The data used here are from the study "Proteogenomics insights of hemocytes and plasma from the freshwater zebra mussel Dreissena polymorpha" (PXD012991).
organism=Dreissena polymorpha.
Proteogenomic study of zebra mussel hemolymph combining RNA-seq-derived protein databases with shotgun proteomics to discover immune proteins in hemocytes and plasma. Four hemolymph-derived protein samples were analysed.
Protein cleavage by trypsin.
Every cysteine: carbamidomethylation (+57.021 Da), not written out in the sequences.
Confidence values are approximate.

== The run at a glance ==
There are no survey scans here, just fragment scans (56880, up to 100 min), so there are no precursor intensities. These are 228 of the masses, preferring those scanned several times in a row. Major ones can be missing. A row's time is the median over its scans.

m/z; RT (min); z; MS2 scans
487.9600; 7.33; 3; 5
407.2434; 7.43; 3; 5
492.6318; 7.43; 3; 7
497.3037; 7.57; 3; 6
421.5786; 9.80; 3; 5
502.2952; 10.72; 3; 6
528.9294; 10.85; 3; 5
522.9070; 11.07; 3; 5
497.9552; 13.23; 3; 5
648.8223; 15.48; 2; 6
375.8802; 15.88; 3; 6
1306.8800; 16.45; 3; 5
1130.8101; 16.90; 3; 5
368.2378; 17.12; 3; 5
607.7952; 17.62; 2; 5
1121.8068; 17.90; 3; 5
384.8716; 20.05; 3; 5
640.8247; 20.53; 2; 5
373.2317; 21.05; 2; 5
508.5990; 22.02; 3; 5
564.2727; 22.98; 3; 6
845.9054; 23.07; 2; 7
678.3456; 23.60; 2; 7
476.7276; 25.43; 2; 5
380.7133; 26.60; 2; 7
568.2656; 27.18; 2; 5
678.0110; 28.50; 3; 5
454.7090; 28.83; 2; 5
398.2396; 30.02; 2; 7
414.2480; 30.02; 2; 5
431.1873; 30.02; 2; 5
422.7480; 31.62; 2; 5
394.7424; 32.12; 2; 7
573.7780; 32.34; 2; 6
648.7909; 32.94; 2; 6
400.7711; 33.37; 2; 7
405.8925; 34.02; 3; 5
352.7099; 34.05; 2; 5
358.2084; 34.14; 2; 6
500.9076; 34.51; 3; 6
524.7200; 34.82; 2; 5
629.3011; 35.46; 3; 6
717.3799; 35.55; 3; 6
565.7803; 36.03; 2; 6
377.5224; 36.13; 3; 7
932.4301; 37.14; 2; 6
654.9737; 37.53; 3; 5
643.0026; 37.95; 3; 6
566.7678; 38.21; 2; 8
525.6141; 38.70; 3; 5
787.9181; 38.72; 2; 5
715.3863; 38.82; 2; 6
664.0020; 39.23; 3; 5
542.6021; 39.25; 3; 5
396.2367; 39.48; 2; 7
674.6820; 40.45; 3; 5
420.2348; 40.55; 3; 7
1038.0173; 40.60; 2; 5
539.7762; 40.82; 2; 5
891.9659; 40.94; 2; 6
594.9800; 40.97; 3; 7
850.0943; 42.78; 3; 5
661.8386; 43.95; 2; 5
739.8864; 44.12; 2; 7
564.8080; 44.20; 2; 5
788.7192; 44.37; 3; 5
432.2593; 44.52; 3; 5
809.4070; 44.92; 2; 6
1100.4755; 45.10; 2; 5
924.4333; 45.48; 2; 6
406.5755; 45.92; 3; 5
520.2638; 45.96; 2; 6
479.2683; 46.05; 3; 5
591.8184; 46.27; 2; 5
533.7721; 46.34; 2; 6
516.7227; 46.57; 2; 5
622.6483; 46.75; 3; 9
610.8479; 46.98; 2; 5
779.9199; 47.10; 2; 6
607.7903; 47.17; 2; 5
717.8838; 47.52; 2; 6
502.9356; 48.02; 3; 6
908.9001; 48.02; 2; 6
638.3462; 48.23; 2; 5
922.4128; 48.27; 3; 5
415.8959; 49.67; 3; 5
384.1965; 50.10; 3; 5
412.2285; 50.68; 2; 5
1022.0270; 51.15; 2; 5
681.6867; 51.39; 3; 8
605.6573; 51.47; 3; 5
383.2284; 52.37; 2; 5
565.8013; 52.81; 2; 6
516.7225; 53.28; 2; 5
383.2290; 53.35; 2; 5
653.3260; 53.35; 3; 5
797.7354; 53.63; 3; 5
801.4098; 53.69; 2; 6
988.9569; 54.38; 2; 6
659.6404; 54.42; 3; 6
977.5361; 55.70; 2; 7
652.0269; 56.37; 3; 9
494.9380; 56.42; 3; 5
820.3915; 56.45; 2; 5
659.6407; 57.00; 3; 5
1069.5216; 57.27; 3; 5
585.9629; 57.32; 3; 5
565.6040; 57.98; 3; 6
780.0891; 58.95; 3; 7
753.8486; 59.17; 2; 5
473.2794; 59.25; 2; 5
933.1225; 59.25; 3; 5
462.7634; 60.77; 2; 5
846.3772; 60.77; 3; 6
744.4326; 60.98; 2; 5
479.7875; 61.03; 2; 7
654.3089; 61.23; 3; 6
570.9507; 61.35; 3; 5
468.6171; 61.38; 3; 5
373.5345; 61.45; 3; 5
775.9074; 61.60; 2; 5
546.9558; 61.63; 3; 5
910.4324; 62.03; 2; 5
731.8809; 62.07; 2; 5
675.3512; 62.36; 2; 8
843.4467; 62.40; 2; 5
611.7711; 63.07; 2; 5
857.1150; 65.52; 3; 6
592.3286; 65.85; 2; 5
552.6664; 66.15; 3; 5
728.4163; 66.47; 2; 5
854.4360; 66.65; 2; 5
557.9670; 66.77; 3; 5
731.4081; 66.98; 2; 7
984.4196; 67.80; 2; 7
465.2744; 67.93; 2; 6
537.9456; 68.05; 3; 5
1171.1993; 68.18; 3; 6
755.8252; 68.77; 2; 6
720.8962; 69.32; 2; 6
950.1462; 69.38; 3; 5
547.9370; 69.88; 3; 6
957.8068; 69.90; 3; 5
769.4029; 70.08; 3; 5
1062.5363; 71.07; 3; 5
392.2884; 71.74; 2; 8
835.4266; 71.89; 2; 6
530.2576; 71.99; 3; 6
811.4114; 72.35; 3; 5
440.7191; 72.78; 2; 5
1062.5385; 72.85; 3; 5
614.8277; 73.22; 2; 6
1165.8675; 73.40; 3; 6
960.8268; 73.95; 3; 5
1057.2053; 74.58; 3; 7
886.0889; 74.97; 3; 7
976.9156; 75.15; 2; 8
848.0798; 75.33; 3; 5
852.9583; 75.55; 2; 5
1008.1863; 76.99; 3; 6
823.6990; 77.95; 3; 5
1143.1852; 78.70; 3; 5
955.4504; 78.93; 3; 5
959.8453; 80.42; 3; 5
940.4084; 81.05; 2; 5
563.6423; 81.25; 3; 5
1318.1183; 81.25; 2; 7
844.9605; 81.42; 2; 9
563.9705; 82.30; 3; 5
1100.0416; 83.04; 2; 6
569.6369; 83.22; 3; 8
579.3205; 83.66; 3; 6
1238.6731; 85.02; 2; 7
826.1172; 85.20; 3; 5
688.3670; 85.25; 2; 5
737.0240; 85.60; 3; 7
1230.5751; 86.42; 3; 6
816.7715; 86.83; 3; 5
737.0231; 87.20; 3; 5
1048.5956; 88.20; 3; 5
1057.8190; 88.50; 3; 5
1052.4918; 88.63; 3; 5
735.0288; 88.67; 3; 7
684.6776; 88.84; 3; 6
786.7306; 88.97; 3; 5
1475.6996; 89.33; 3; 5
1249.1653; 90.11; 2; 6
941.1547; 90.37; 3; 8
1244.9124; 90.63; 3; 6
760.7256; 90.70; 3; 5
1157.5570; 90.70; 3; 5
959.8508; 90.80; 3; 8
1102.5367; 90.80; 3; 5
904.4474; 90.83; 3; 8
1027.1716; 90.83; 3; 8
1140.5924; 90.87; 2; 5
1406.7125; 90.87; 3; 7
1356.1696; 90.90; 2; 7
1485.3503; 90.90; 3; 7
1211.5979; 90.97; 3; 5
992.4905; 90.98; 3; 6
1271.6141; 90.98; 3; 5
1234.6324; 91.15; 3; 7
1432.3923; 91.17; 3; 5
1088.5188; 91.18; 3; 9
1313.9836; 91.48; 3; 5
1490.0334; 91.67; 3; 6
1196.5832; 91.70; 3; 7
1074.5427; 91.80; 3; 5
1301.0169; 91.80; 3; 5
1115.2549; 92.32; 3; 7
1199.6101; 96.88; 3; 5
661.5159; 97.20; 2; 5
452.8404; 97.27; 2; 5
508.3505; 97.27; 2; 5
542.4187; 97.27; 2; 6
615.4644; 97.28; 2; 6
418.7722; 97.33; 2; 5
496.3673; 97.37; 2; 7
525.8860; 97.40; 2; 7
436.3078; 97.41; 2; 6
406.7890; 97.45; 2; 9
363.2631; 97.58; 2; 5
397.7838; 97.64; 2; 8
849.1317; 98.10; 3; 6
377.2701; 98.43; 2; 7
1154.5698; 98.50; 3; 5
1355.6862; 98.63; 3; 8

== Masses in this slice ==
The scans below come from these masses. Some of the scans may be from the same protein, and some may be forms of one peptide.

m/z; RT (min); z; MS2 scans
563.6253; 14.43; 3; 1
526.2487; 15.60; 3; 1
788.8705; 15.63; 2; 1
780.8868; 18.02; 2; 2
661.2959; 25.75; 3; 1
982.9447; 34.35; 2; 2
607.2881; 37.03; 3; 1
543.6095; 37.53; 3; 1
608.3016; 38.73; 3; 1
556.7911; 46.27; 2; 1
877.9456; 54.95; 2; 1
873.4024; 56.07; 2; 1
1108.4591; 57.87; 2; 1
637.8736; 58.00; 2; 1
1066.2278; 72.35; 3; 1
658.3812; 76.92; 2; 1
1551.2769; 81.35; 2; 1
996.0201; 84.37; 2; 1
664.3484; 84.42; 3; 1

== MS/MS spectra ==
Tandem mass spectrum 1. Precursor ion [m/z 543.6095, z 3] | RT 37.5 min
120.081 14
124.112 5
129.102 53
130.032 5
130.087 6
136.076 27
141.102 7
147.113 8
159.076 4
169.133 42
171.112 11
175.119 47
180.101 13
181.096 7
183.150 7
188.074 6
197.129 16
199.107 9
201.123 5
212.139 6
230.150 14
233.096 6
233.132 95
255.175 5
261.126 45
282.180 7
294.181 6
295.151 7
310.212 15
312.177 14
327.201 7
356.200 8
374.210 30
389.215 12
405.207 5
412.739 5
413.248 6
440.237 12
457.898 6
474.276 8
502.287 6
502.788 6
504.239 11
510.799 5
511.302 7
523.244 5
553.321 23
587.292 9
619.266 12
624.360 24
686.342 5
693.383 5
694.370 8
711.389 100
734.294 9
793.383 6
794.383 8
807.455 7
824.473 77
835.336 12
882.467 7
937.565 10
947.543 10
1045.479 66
Top candidate: SGIPTKPITDDDVDR
How sure: near certain
Peak identities: {"y1": 175.119, "y3": 389.215, "y4": 504.239, "y5": 619.266, "y6": 734.294, "y7": 835.336, "y9": 1045.479, "y9++": 523.244, "y10++": 587.292, "y12++": 686.342, "y12+++": 457.898, "a3": 230.150}

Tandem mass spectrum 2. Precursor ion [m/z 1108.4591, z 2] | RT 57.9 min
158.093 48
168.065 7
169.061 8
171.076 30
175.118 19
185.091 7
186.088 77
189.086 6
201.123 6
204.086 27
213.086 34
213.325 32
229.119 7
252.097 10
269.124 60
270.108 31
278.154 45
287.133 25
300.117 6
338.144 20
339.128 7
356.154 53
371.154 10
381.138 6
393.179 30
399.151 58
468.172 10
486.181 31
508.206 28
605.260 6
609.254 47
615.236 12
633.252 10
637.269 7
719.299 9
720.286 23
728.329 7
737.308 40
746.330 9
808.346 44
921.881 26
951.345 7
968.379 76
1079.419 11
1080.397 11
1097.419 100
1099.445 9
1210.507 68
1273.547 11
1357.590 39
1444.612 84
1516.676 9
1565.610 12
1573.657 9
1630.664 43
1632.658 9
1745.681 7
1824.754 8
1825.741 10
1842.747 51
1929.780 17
Top candidate: NATSPDGESFIECAQTDDMK
How sure: near certain
Peak identities: {"y2": 278.154, "y3": 393.179, "y4": 508.206, "y5": 609.254, "y6": 737.308, "y7": 808.346, "y8": 968.379, "y9": 1097.419, "y10": 1210.507, "y11": 1357.590, "y12": 1444.612, "y13": 1573.657, "y14": 1630.664, "y15": 1745.681, "y16": 1842.747, "y16++": 921.881, "y17": 1929.780, "b2": 186.088, "b3": 287.133, "y6-H2O": 719.299, "y6-NH3": 720.286, "y8-NH3": 951.345, "y9-H2O": 1079.419, "y9-NH3": 1080.397, "y16-H2O": 1824.754, "y16-NH3": 1825.741, "b2-NH3": 169.061, "b3-H2O": 269.124, "b3-NH3": 270.108, "b4-H2O": 356.154, "a2": 158.093, "p-H2O++": 1099.445, "internal TS-H2O": 171.076, "internal SP": 185.091, "internal TS": 189.086, "internal PD": 213.086, "internal SPD": 300.117, "internal PDGE": 399.151, "internal PDGES": 486.181, "internal PDGESF": 633.252}

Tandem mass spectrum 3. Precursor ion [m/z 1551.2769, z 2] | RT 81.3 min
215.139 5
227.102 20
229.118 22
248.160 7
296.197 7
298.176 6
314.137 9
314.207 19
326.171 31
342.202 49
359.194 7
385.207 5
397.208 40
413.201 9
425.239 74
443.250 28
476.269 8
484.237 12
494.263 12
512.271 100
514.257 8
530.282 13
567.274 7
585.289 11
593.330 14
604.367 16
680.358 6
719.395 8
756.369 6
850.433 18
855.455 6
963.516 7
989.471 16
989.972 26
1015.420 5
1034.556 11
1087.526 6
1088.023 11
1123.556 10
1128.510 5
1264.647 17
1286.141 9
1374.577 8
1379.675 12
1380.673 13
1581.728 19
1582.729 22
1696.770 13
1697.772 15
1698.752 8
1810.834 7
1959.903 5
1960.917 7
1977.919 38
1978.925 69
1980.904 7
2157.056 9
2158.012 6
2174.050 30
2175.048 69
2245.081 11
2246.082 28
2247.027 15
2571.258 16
Top candidate: unidentified

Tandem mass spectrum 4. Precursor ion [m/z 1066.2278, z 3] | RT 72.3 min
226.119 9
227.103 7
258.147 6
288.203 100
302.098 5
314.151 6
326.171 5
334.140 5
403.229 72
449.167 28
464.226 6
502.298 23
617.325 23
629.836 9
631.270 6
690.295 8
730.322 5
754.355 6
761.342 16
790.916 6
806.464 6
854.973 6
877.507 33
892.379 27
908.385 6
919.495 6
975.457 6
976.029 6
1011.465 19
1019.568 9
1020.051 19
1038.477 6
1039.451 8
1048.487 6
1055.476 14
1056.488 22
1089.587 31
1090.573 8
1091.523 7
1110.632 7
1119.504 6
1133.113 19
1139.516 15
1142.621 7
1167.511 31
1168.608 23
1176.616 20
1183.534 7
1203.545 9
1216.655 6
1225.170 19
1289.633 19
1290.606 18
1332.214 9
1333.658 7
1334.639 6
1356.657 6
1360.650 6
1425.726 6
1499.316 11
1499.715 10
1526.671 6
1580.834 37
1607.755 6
Top candidate: SIFGEDVLANLSIEKPGHLSPDAPVQGHIR
How sure: very likely
Peak identities: {"y2": 288.203, "y7": 806.464, "y8": 877.507, "y10": 1089.587, "y11": 1176.616, "y15": 1580.834, "y15++": 790.916, "y16++": 854.973, "y17++": 919.495, "y18++": 976.029, "y21++": 1133.113, "y22++": 1168.608, "y23++": 1225.170, "y25++": 1332.214, "y23-NH3++": 1216.655, "b6-H2O": 631.270, "internal GED": 302.098, "internal FGE": 334.140, "internal FGED": 449.167}

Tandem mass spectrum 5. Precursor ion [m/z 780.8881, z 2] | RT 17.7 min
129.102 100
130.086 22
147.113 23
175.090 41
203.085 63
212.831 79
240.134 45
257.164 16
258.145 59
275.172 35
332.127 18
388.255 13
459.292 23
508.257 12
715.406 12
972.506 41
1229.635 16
Top candidate: MAEEKEQQQALQK
How sure: near certain
Peak identities: {"y1": 147.113, "y2": 275.172, "y3": 388.255, "y4": 459.292, "y6": 715.406, "y8": 972.506, "y10": 1229.635, "b2": 203.085, "b3": 332.127, "y1-H2O": 129.102, "y1-NH3": 130.086, "y2-NH3": 258.145, "a2": 175.090}

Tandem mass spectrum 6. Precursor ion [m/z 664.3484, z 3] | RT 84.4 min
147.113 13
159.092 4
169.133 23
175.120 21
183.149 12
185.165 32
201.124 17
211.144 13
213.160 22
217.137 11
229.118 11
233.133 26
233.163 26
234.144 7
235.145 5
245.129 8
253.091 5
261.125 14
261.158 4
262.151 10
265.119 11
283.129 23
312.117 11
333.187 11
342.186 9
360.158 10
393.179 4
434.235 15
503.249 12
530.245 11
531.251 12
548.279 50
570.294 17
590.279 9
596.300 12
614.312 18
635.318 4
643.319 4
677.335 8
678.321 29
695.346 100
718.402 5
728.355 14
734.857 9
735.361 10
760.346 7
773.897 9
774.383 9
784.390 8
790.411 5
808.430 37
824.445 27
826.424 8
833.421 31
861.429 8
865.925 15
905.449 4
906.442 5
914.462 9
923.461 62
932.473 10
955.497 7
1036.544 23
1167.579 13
Top candidate: VLADQSPLMLDIFNTASR
How sure: near certain
Peak identities: {"y1": 175.120, "y2": 262.151, "y3": 333.187, "y4": 434.235, "y5": 548.279, "y6": 695.346, "y7": 808.430, "y8": 923.461, "y9": 1036.544, "y10": 1167.579, "b2": 213.160, "b6": 614.312, "b8": 824.445, "b9": 955.497, "y2-NH3": 245.129, "y5-NH3": 531.251, "y6-H2O": 677.335, "y6-NH3": 678.321, "y7-H2O": 790.411, "y8-H2O": 905.449, "y8-NH3": 906.442, "b6-H2O": 596.300, "a2": 185.165, "internal PL-CO": 183.149, "internal LD-CO": 201.124, "internal PL": 211.144, "internal LD": 229.118, "internal IF-CO": 233.163, "internal IF": 261.158, "internal PLM": 342.186, "internal MLD": 360.158, "internal PLMLD": 570.294}

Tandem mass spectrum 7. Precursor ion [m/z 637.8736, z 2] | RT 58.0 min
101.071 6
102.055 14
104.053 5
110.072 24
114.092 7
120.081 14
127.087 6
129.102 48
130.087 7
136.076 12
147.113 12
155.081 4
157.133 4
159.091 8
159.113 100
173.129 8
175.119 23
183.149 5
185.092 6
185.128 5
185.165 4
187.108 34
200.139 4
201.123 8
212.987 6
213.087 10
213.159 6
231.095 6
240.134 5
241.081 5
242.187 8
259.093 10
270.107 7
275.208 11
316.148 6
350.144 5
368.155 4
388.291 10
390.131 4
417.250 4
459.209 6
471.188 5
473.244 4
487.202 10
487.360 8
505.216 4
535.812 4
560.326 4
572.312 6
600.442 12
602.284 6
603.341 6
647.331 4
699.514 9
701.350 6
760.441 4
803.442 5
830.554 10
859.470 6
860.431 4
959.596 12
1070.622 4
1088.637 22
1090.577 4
Top candidate: SVEEMVLVLKK
How sure: near certain
Peak identities: {"y1": 147.113, "y2": 275.208, "y3": 388.291, "y4": 487.360, "y5": 600.442, "y6": 699.514, "y7": 830.554, "y8": 959.596, "y9": 1088.637, "b2": 187.108, "b3": 316.148, "y1-H2O": 129.102, "y1-NH3": 130.087, "y9-H2O": 1070.622, "y9-H2O++": 535.812, "a2": 159.113, "internal VL-CO": 185.165, "internal VL": 213.159, "internal EE-H2O": 241.081, "internal LK": 242.187, "internal EE": 259.093, "internal EEM": 390.131, "internal EMVL": 473.244, "E immonium": 102.055, "M immonium": 104.053}

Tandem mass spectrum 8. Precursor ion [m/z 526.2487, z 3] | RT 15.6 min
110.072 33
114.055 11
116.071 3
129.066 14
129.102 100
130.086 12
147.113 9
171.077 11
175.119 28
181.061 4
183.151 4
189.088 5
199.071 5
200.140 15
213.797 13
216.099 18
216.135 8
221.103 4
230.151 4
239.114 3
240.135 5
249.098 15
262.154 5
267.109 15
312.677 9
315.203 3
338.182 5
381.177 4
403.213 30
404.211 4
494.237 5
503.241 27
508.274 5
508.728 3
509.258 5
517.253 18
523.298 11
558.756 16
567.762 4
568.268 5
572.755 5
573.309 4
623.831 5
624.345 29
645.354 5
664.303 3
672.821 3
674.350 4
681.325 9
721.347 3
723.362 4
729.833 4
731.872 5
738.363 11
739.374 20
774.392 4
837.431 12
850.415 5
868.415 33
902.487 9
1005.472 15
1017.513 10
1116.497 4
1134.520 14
Top candidate: TNNIEHEDTGKYR
How sure: near certain
Peak identities: {"y1": 175.119, "y2": 338.182, "y4": 523.298, "y4++": 262.154, "y5": 624.345, "y5++": 312.677, "y6": 739.374, "y7": 868.415, "y8": 1005.472, "y8++": 503.241, "y9": 1134.520, "y9++": 567.762, "y11++": 681.325, "b2": 216.099, "y7-H2O": 850.415, "y8-H2O++": 494.237, "y9-H2O": 1116.497, "y9-H2O++": 558.756, "y11-NH3++": 672.821, "y12-NH3++": 729.833, "b2-NH3": 199.071, "internal EH-CO": 239.114, "internal EH-H2O": 249.098, "internal EH": 267.109, "H immonium": 110.072, "y9++ iso1": 568.268}

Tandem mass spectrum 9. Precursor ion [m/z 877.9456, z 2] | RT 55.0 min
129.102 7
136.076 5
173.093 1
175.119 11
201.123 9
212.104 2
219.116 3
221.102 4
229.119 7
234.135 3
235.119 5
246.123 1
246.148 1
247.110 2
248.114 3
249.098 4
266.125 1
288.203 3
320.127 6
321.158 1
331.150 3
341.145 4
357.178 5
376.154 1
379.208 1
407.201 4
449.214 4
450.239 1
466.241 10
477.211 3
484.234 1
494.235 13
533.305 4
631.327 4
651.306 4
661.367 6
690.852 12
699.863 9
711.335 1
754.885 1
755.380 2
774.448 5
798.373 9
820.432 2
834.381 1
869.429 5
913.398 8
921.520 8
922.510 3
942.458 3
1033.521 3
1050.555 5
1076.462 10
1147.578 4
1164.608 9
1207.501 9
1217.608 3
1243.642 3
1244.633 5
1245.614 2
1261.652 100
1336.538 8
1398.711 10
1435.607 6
Top candidate: DLQHPNEFIQGSTLR
How sure: near certain
Peak identities: {"y1": 175.119, "y2": 288.203, "y5": 533.305, "y6": 661.367, "y7": 774.448, "y8": 921.520, "y9": 1050.555, "y10": 1164.608, "y11": 1261.652, "y11++": 631.327, "y12": 1398.711, "y12++": 699.863, "y14++": 820.432, "b2": 229.119, "b3": 357.178, "b4": 494.235, "b7": 834.381, "y7-NH3++": 379.208, "y9-NH3": 1033.521, "y10-NH3": 1147.578, "y11-H2O": 1243.642, "y11-NH3": 1244.633, "y12-H2O++": 690.852, "y13-H2O++": 754.885, "y13-NH3++": 755.380, "b4-NH3": 477.211, "a2": 201.123, "a4": 466.241, "p-NH3++": 869.429, "internal PN": 212.104, "internal HP": 235.119, "internal QH": 266.125, "internal PNE": 341.145}

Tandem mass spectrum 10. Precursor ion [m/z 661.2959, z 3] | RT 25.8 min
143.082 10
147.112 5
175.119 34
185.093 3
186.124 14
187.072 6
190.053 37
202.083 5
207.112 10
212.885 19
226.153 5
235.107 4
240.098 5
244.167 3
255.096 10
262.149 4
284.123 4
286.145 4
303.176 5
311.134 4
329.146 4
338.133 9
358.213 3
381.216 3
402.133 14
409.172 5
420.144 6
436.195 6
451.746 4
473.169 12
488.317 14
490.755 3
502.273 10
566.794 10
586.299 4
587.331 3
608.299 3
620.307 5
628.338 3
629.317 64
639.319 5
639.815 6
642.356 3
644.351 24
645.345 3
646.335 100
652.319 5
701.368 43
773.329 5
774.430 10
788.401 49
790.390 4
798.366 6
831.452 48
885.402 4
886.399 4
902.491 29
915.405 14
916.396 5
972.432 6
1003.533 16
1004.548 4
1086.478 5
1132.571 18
Top candidate: AAGEVKEDDM[+15.9949]MSGGGNIQR via the M+1 peak
How sure: toss-up
Other possibilities: AAGEVKEDDMM[+15.9949]SGGGNIQR via the M+1 peak, toss-up
Positional isomers that this scan does not fully resolve.
Peak identities (first sequence): {"y1": 175.119, "y2": 303.176, "y5": 587.331, "y6": 644.351, "y7": 701.368, "y8": 788.401, "b2": 143.082, "b4": 329.146, "b9": 915.405, "b4-H2O": 311.134, "internal SGG": 202.083}

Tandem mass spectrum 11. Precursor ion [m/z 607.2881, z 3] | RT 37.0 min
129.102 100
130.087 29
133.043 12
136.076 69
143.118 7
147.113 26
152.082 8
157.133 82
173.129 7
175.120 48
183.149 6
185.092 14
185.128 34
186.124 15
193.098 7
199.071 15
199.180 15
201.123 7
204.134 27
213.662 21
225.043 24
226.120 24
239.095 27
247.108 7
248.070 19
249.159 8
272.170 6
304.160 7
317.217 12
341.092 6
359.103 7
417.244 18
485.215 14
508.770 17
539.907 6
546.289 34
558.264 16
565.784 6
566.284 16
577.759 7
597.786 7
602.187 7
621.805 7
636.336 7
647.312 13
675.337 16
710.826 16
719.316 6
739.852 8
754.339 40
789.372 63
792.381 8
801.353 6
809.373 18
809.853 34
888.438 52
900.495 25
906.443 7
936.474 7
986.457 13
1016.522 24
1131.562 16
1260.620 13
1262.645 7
Top candidate: ALQSCEDKVNEELER
How sure: near certain
Peak identities: {"y1": 175.120, "y2": 304.160, "y3": 417.244, "y4": 546.289, "y5": 675.337, "y6": 789.372, "y7": 888.438, "y8": 1016.522, "y8++": 508.770, "y9": 1131.562, "y9++": 566.284, "y10": 1260.620, "y11++": 710.826, "y12++": 754.339, "b2": 185.128, "y10-H2O++": 621.805, "y13-H2O++": 809.373, "y13-NH3++": 809.853, "a2": 157.133, "internal SC": 248.070, "C(cam) immonium": 133.043}

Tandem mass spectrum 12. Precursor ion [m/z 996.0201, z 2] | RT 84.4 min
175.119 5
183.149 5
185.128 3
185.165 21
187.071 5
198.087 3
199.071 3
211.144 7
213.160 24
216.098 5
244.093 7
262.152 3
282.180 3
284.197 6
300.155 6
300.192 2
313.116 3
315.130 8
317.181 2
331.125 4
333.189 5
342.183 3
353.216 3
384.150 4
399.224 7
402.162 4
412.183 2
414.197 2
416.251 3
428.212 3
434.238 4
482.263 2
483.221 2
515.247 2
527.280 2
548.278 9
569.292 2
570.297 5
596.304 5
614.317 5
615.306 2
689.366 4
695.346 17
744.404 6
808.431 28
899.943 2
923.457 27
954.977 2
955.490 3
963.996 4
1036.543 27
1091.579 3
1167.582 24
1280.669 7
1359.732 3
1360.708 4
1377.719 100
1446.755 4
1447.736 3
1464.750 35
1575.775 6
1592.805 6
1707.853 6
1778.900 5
The same neutral mass as scan 6, at another charge and at about the same time. The peaks in common include that scan's y3, y4, y5, y6, y7, y8, y9 and y10.
Top candidate: VLADQSPLMLDIFNTASR
How sure: near certain
Peak identities: {"y1": 175.119, "y2": 262.152, "y3": 333.189, "y4": 434.238, "y5": 548.278, "y6": 695.346, "y7": 808.431, "y8": 923.457, "y9": 1036.543, "y10": 1167.582, "y11": 1280.669, "y12": 1377.719, "y12++": 689.366, "y13": 1464.750, "y14": 1592.805, "y15": 1707.853, "b2": 213.160, "b3": 284.197, "b4": 399.224, "b5": 527.280, "b6": 614.317, "b9": 955.490, "y13-H2O": 1446.755, "y13-NH3": 1447.736, "y14-NH3": 1575.775, "b6-H2O": 596.304, "a2": 185.165, "internal PL-CO": 183.149, "internal LA": 185.128, "internal AD": 187.071, "internal QS-H2O": 198.087, "internal PL": 211.144, "internal QS": 216.098, "internal DQ": 244.093, "internal LAD": 300.155, "internal DQS-H2O": 313.116, "internal ADQ": 315.130, "internal DQS": 331.125, "internal PLM": 342.183, "internal ADQS": 402.162, "internal LADQ": 428.212, "internal PLMLD": 570.297}

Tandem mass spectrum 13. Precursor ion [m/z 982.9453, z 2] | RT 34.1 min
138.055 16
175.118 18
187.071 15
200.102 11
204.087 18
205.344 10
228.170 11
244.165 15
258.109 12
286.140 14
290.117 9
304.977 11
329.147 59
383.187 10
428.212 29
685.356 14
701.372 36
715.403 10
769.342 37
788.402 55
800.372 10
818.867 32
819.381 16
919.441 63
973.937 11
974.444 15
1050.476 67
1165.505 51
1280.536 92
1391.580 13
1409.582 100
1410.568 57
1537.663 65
Top candidate: AAGEVKEDDMMSGGGNIQR
How sure: near certain
Peak identities: {"y1": 175.118, "y7": 701.372, "y8": 788.402, "y9": 919.441, "y10": 1050.476, "y11": 1165.505, "y12": 1280.536, "y13": 1409.582, "y14": 1537.663, "y14++": 769.342, "y15++": 818.867, "b3": 200.102, "b4": 329.147, "b5": 428.212, "b7": 685.356, "b8": 800.372, "y13-H2O": 1391.580, "p-H2O++": 973.937, "p-NH3++": 974.444, "internal GE": 187.071, "internal VK": 228.170, "internal AGE": 258.109, "internal GEV": 286.140}

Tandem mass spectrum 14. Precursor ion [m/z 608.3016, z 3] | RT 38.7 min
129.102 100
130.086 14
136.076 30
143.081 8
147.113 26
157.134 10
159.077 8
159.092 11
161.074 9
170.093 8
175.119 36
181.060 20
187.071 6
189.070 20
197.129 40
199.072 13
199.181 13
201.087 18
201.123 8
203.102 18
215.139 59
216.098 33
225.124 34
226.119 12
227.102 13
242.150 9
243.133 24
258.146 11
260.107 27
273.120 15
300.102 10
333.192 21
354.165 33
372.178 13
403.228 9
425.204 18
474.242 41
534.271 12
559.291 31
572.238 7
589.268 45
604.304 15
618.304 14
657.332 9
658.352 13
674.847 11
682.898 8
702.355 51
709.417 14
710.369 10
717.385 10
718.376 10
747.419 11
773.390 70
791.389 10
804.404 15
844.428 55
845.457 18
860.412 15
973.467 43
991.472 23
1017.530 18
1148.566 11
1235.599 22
Top candidate: SQGMALSMGDKINQSQK
How sure: very likely
Peak identities: {"y1": 147.113, "y5": 604.304, "y6": 717.385, "y9": 1017.530, "y10": 1148.566, "y11": 1235.599, "y11++": 618.304, "y12++": 674.847, "y13++": 710.369, "y15++": 804.404, "b2": 216.098, "b3": 273.120, "y1-H2O": 129.102, "y1-NH3": 130.086, "y2-NH3": 258.146, "b2-NH3": 199.072}

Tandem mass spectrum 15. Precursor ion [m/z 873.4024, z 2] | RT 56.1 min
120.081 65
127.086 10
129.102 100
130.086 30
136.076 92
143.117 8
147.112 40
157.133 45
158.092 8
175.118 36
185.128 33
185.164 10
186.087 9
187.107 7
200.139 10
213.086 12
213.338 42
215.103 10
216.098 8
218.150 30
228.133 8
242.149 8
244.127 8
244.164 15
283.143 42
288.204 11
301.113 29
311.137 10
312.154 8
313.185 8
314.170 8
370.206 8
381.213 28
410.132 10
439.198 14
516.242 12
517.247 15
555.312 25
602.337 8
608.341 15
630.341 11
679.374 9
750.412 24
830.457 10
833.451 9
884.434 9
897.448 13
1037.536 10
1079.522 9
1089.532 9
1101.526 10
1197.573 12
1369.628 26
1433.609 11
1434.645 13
Top candidate: ALQGDCGFM[+15.9949]AANLYAK
How sure: near certain
Peak identities: {"y1": 147.112, "y2": 218.150, "y3": 381.213, "y5": 608.341, "y6": 679.374, "y7": 750.412, "y8": 897.448, "y10": 1101.526, "y13": 1433.609, "b2": 185.128, "b3": 313.185, "b4": 370.206, "y1-H2O": 129.102, "y1-NH3": 130.086, "y2-H2O": 200.139, "y8-CH4SO": 833.451, "y10-CH4SO": 1037.536, "y11-CH4SO": 1197.573, "a2": 157.133, "internal QG-CO": 158.092, "internal QG": 186.087, "internal NL": 228.133, "internal LQ": 242.149, "internal QGD": 301.113, "F immonium": 120.081, "Y immonium": 136.076}

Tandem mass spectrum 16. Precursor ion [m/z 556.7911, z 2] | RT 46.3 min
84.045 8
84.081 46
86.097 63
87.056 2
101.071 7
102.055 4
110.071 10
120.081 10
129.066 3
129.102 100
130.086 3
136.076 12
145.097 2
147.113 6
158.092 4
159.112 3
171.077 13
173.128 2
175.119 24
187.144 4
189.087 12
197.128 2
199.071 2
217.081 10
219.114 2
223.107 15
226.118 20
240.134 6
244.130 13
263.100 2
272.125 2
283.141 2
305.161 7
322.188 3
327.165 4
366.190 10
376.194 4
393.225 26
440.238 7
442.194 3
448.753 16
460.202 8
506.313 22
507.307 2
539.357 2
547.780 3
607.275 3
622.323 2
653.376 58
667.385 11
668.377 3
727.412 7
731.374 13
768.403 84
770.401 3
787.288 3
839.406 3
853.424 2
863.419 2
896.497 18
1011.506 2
Top candidate: ESKDFIAFR
How sure: toss-up
Other possibilities: ESDKFIAFR, long shot
The order of two neighbouring residues is in doubt.
Peak identities (first sequence): {"y1": 175.119, "y2": 322.188, "y3": 393.225, "y4": 506.313, "y5": 653.376, "y6": 768.403, "y7": 896.497, "y7++": 448.753, "b2": 217.081, "b4": 460.202, "b5": 607.275, "y1-NH3": 158.092, "y2-NH3": 305.161, "y3-NH3": 376.194, "y7-NH3++": 440.238, "b2-H2O": 199.071, "b3-H2O": 327.165, "b4-H2O": 442.194, "a1": 102.055, "a2": 189.087, "p-H2O++": 547.780, "internal AF": 219.114, "internal KD": 244.130, "internal DF": 263.100, "E-H2O immonium": 84.045, "K-NH3 immonium": 84.081, "L/I immonium": 86.097, "F immonium": 120.081}

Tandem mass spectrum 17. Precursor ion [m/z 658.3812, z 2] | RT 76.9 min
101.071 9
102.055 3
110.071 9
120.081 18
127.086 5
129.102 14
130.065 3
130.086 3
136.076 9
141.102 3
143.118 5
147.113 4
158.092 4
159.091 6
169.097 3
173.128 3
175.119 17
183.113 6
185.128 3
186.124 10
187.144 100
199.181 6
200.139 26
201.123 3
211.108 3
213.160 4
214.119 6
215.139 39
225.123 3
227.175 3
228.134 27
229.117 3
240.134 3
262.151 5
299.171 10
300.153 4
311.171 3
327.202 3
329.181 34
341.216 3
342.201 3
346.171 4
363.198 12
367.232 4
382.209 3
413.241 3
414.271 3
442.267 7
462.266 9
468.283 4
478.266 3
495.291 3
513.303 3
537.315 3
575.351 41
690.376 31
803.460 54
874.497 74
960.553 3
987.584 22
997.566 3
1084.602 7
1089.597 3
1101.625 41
Top candidate: TLNLALDLVTSR
How sure: near certain
Peak identities: {"y1": 175.119, "y2": 262.151, "y3": 363.198, "y4": 462.266, "y5": 575.351, "y6": 690.376, "y7": 803.460, "y8": 874.497, "y9": 987.584, "y10": 1101.625, "b2": 215.139, "b3": 329.181, "b4": 442.267, "b5": 513.303, "y1-NH3": 158.092, "y3-NH3": 346.171, "y10-NH3": 1084.602, "b3-H2O": 311.171, "b5-H2O": 495.291, "a2": 187.144, "a4": 414.271, "internal VT-CO": 173.128, "internal VT-H2O": 183.113, "internal LA": 185.128, "internal LN-CO": 200.139, "internal VT": 201.123, "internal LV": 213.160, "internal LN": 228.134, "internal LD": 229.117, "internal NLA": 299.171, "internal ALD": 300.153, "internal LNL": 341.216, "internal LDL": 342.201, "internal LALD": 413.241}

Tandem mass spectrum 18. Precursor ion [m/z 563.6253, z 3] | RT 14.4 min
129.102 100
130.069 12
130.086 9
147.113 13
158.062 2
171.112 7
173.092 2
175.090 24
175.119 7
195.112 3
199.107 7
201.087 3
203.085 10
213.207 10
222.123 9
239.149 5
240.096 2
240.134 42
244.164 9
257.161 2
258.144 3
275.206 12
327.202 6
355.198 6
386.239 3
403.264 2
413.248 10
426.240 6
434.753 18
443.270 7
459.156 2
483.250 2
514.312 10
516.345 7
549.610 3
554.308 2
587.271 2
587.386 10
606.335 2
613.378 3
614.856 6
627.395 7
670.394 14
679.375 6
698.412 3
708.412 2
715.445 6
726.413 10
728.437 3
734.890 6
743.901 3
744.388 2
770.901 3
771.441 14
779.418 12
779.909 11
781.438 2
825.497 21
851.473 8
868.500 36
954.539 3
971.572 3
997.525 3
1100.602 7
Relative to scan 5, the neutral mass is about 128.09 Da heavier. Shared peaks include scan 5's b2 and y1. Shifted by that mass: that scan's y2 to 403.264 (y3 here), y3 to 516.345 (y4 here), y4 to 587.386 (y5 here), y8 to 1100.602 (y9 here).
Top candidate: MAEEKEQQQALQKK
How sure: near certain
Peak identities: {"y1": 147.113, "y2": 275.206, "y3": 403.264, "y4": 516.345, "y5": 587.386, "y6": 715.445, "y8": 971.572, "y9": 1100.602, "y10++": 614.856, "y11++": 679.375, "y12++": 743.901, "y13++": 779.418, "b2": 203.085, "b10++": 587.271, "y1-H2O": 129.102, "y1-NH3": 130.086, "y3-NH3": 386.239, "y6-NH3": 698.412, "y8-NH3": 954.539, "y10-NH3++": 606.335, "y12-H2O++": 734.890, "y13-NH3++": 770.901, "a2": 175.090}

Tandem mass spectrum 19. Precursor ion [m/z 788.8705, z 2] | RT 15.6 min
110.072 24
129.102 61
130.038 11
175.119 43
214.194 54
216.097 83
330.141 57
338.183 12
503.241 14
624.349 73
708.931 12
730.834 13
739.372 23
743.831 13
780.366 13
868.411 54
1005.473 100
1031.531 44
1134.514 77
The same neutral mass as scan 8, at another charge and at about the same time. Recurring here: that scan's y1, y2, y5, y6, y7, y8, y8++ and y9.
Top candidate: TNNIEHEDTGKYR
How sure: near certain
Peak identities: {"y1": 175.119, "y2": 338.183, "y5": 624.349, "y6": 739.372, "y7": 868.411, "y8": 1005.473, "y8++": 503.241, "y9": 1134.514, "b2": 216.097, "b3": 330.141, "p-NH3++": 780.366, "H immonium": 110.072}

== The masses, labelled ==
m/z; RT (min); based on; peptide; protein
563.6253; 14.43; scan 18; MAEEKEQQQALQKK; Coatomer subunit beta (A0A9D4HM55)
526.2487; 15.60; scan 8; TNNIEHEDTGKYR; Coatomer subunit beta (A0A9D4HM55)
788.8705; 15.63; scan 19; TNNIEHEDTGKYR; Coatomer subunit beta (A0A9D4HM55)
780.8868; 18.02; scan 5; MAEEKEQQQALQK; Coatomer subunit beta (A0A9D4HM55)
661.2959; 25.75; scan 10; AAGEVKEDDM[+15.9949]MSGGGNIQR via the M+1 peak (site uncertain); Coatomer subunit beta (A0A9D4HM55)
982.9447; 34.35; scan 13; AAGEVKEDDMMSGGGNIQR; Coatomer subunit beta (A0A9D4HM55)
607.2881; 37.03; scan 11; ALQSCEDKVNEELER; RING-type E3 ubiquitin transferase (A0A9D4F6G9)
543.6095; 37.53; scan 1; SGIPTKPITDDDVDR; Coatomer subunit beta (A0A9D4HM55)
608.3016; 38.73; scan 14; SQGMALSMGDKINQSQK; Coatomer subunit beta (A0A9D4HM55)
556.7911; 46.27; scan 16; ESKDFIAFR (only a guess); -
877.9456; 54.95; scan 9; DLQHPNEFIQGSTLR; Coatomer subunit beta (A0A9D4HM55)
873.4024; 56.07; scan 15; ALQGDCGFM[+15.9949]AANLYAK; Coatomer subunit beta (A0A9D4HM55)
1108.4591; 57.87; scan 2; NATSPDGESFIECAQTDDMK; Myotrophin (A0A9D4RXL2)
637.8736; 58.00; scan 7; SVEEMVLVLKK; Coatomer subunit beta (A0A9D4HM55)
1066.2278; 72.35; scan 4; SIFGEDVLANLSIEKPGHLSPDAPVQGHIR; Coatomer subunit beta (A0A9D4HM55)
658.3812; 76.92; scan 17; TLNLALDLVTSR; Coatomer subunit beta (A0A9D4HM55)
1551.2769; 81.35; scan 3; unknown; -
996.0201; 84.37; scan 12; VLADQSPLMLDIFNTASR; Coatomer subunit beta (A0A9D4HM55)
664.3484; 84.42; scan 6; VLADQSPLMLDIFNTASR; Coatomer subunit beta (A0A9D4HM55)

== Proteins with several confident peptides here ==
- Scans 1, 4, 5, 6, 7, 8, 9, 10, 12, 13, 14, 15, 17, 18 and 19: 12 peptides of Coatomer subunit beta (DPMN_050297, A0A9D4HM55). These scans cover residues 151-165, 383-405, 410-422, 538-556, 640-654, 661-678, 689-702, 924-969 and 974-990 of its 999 residues.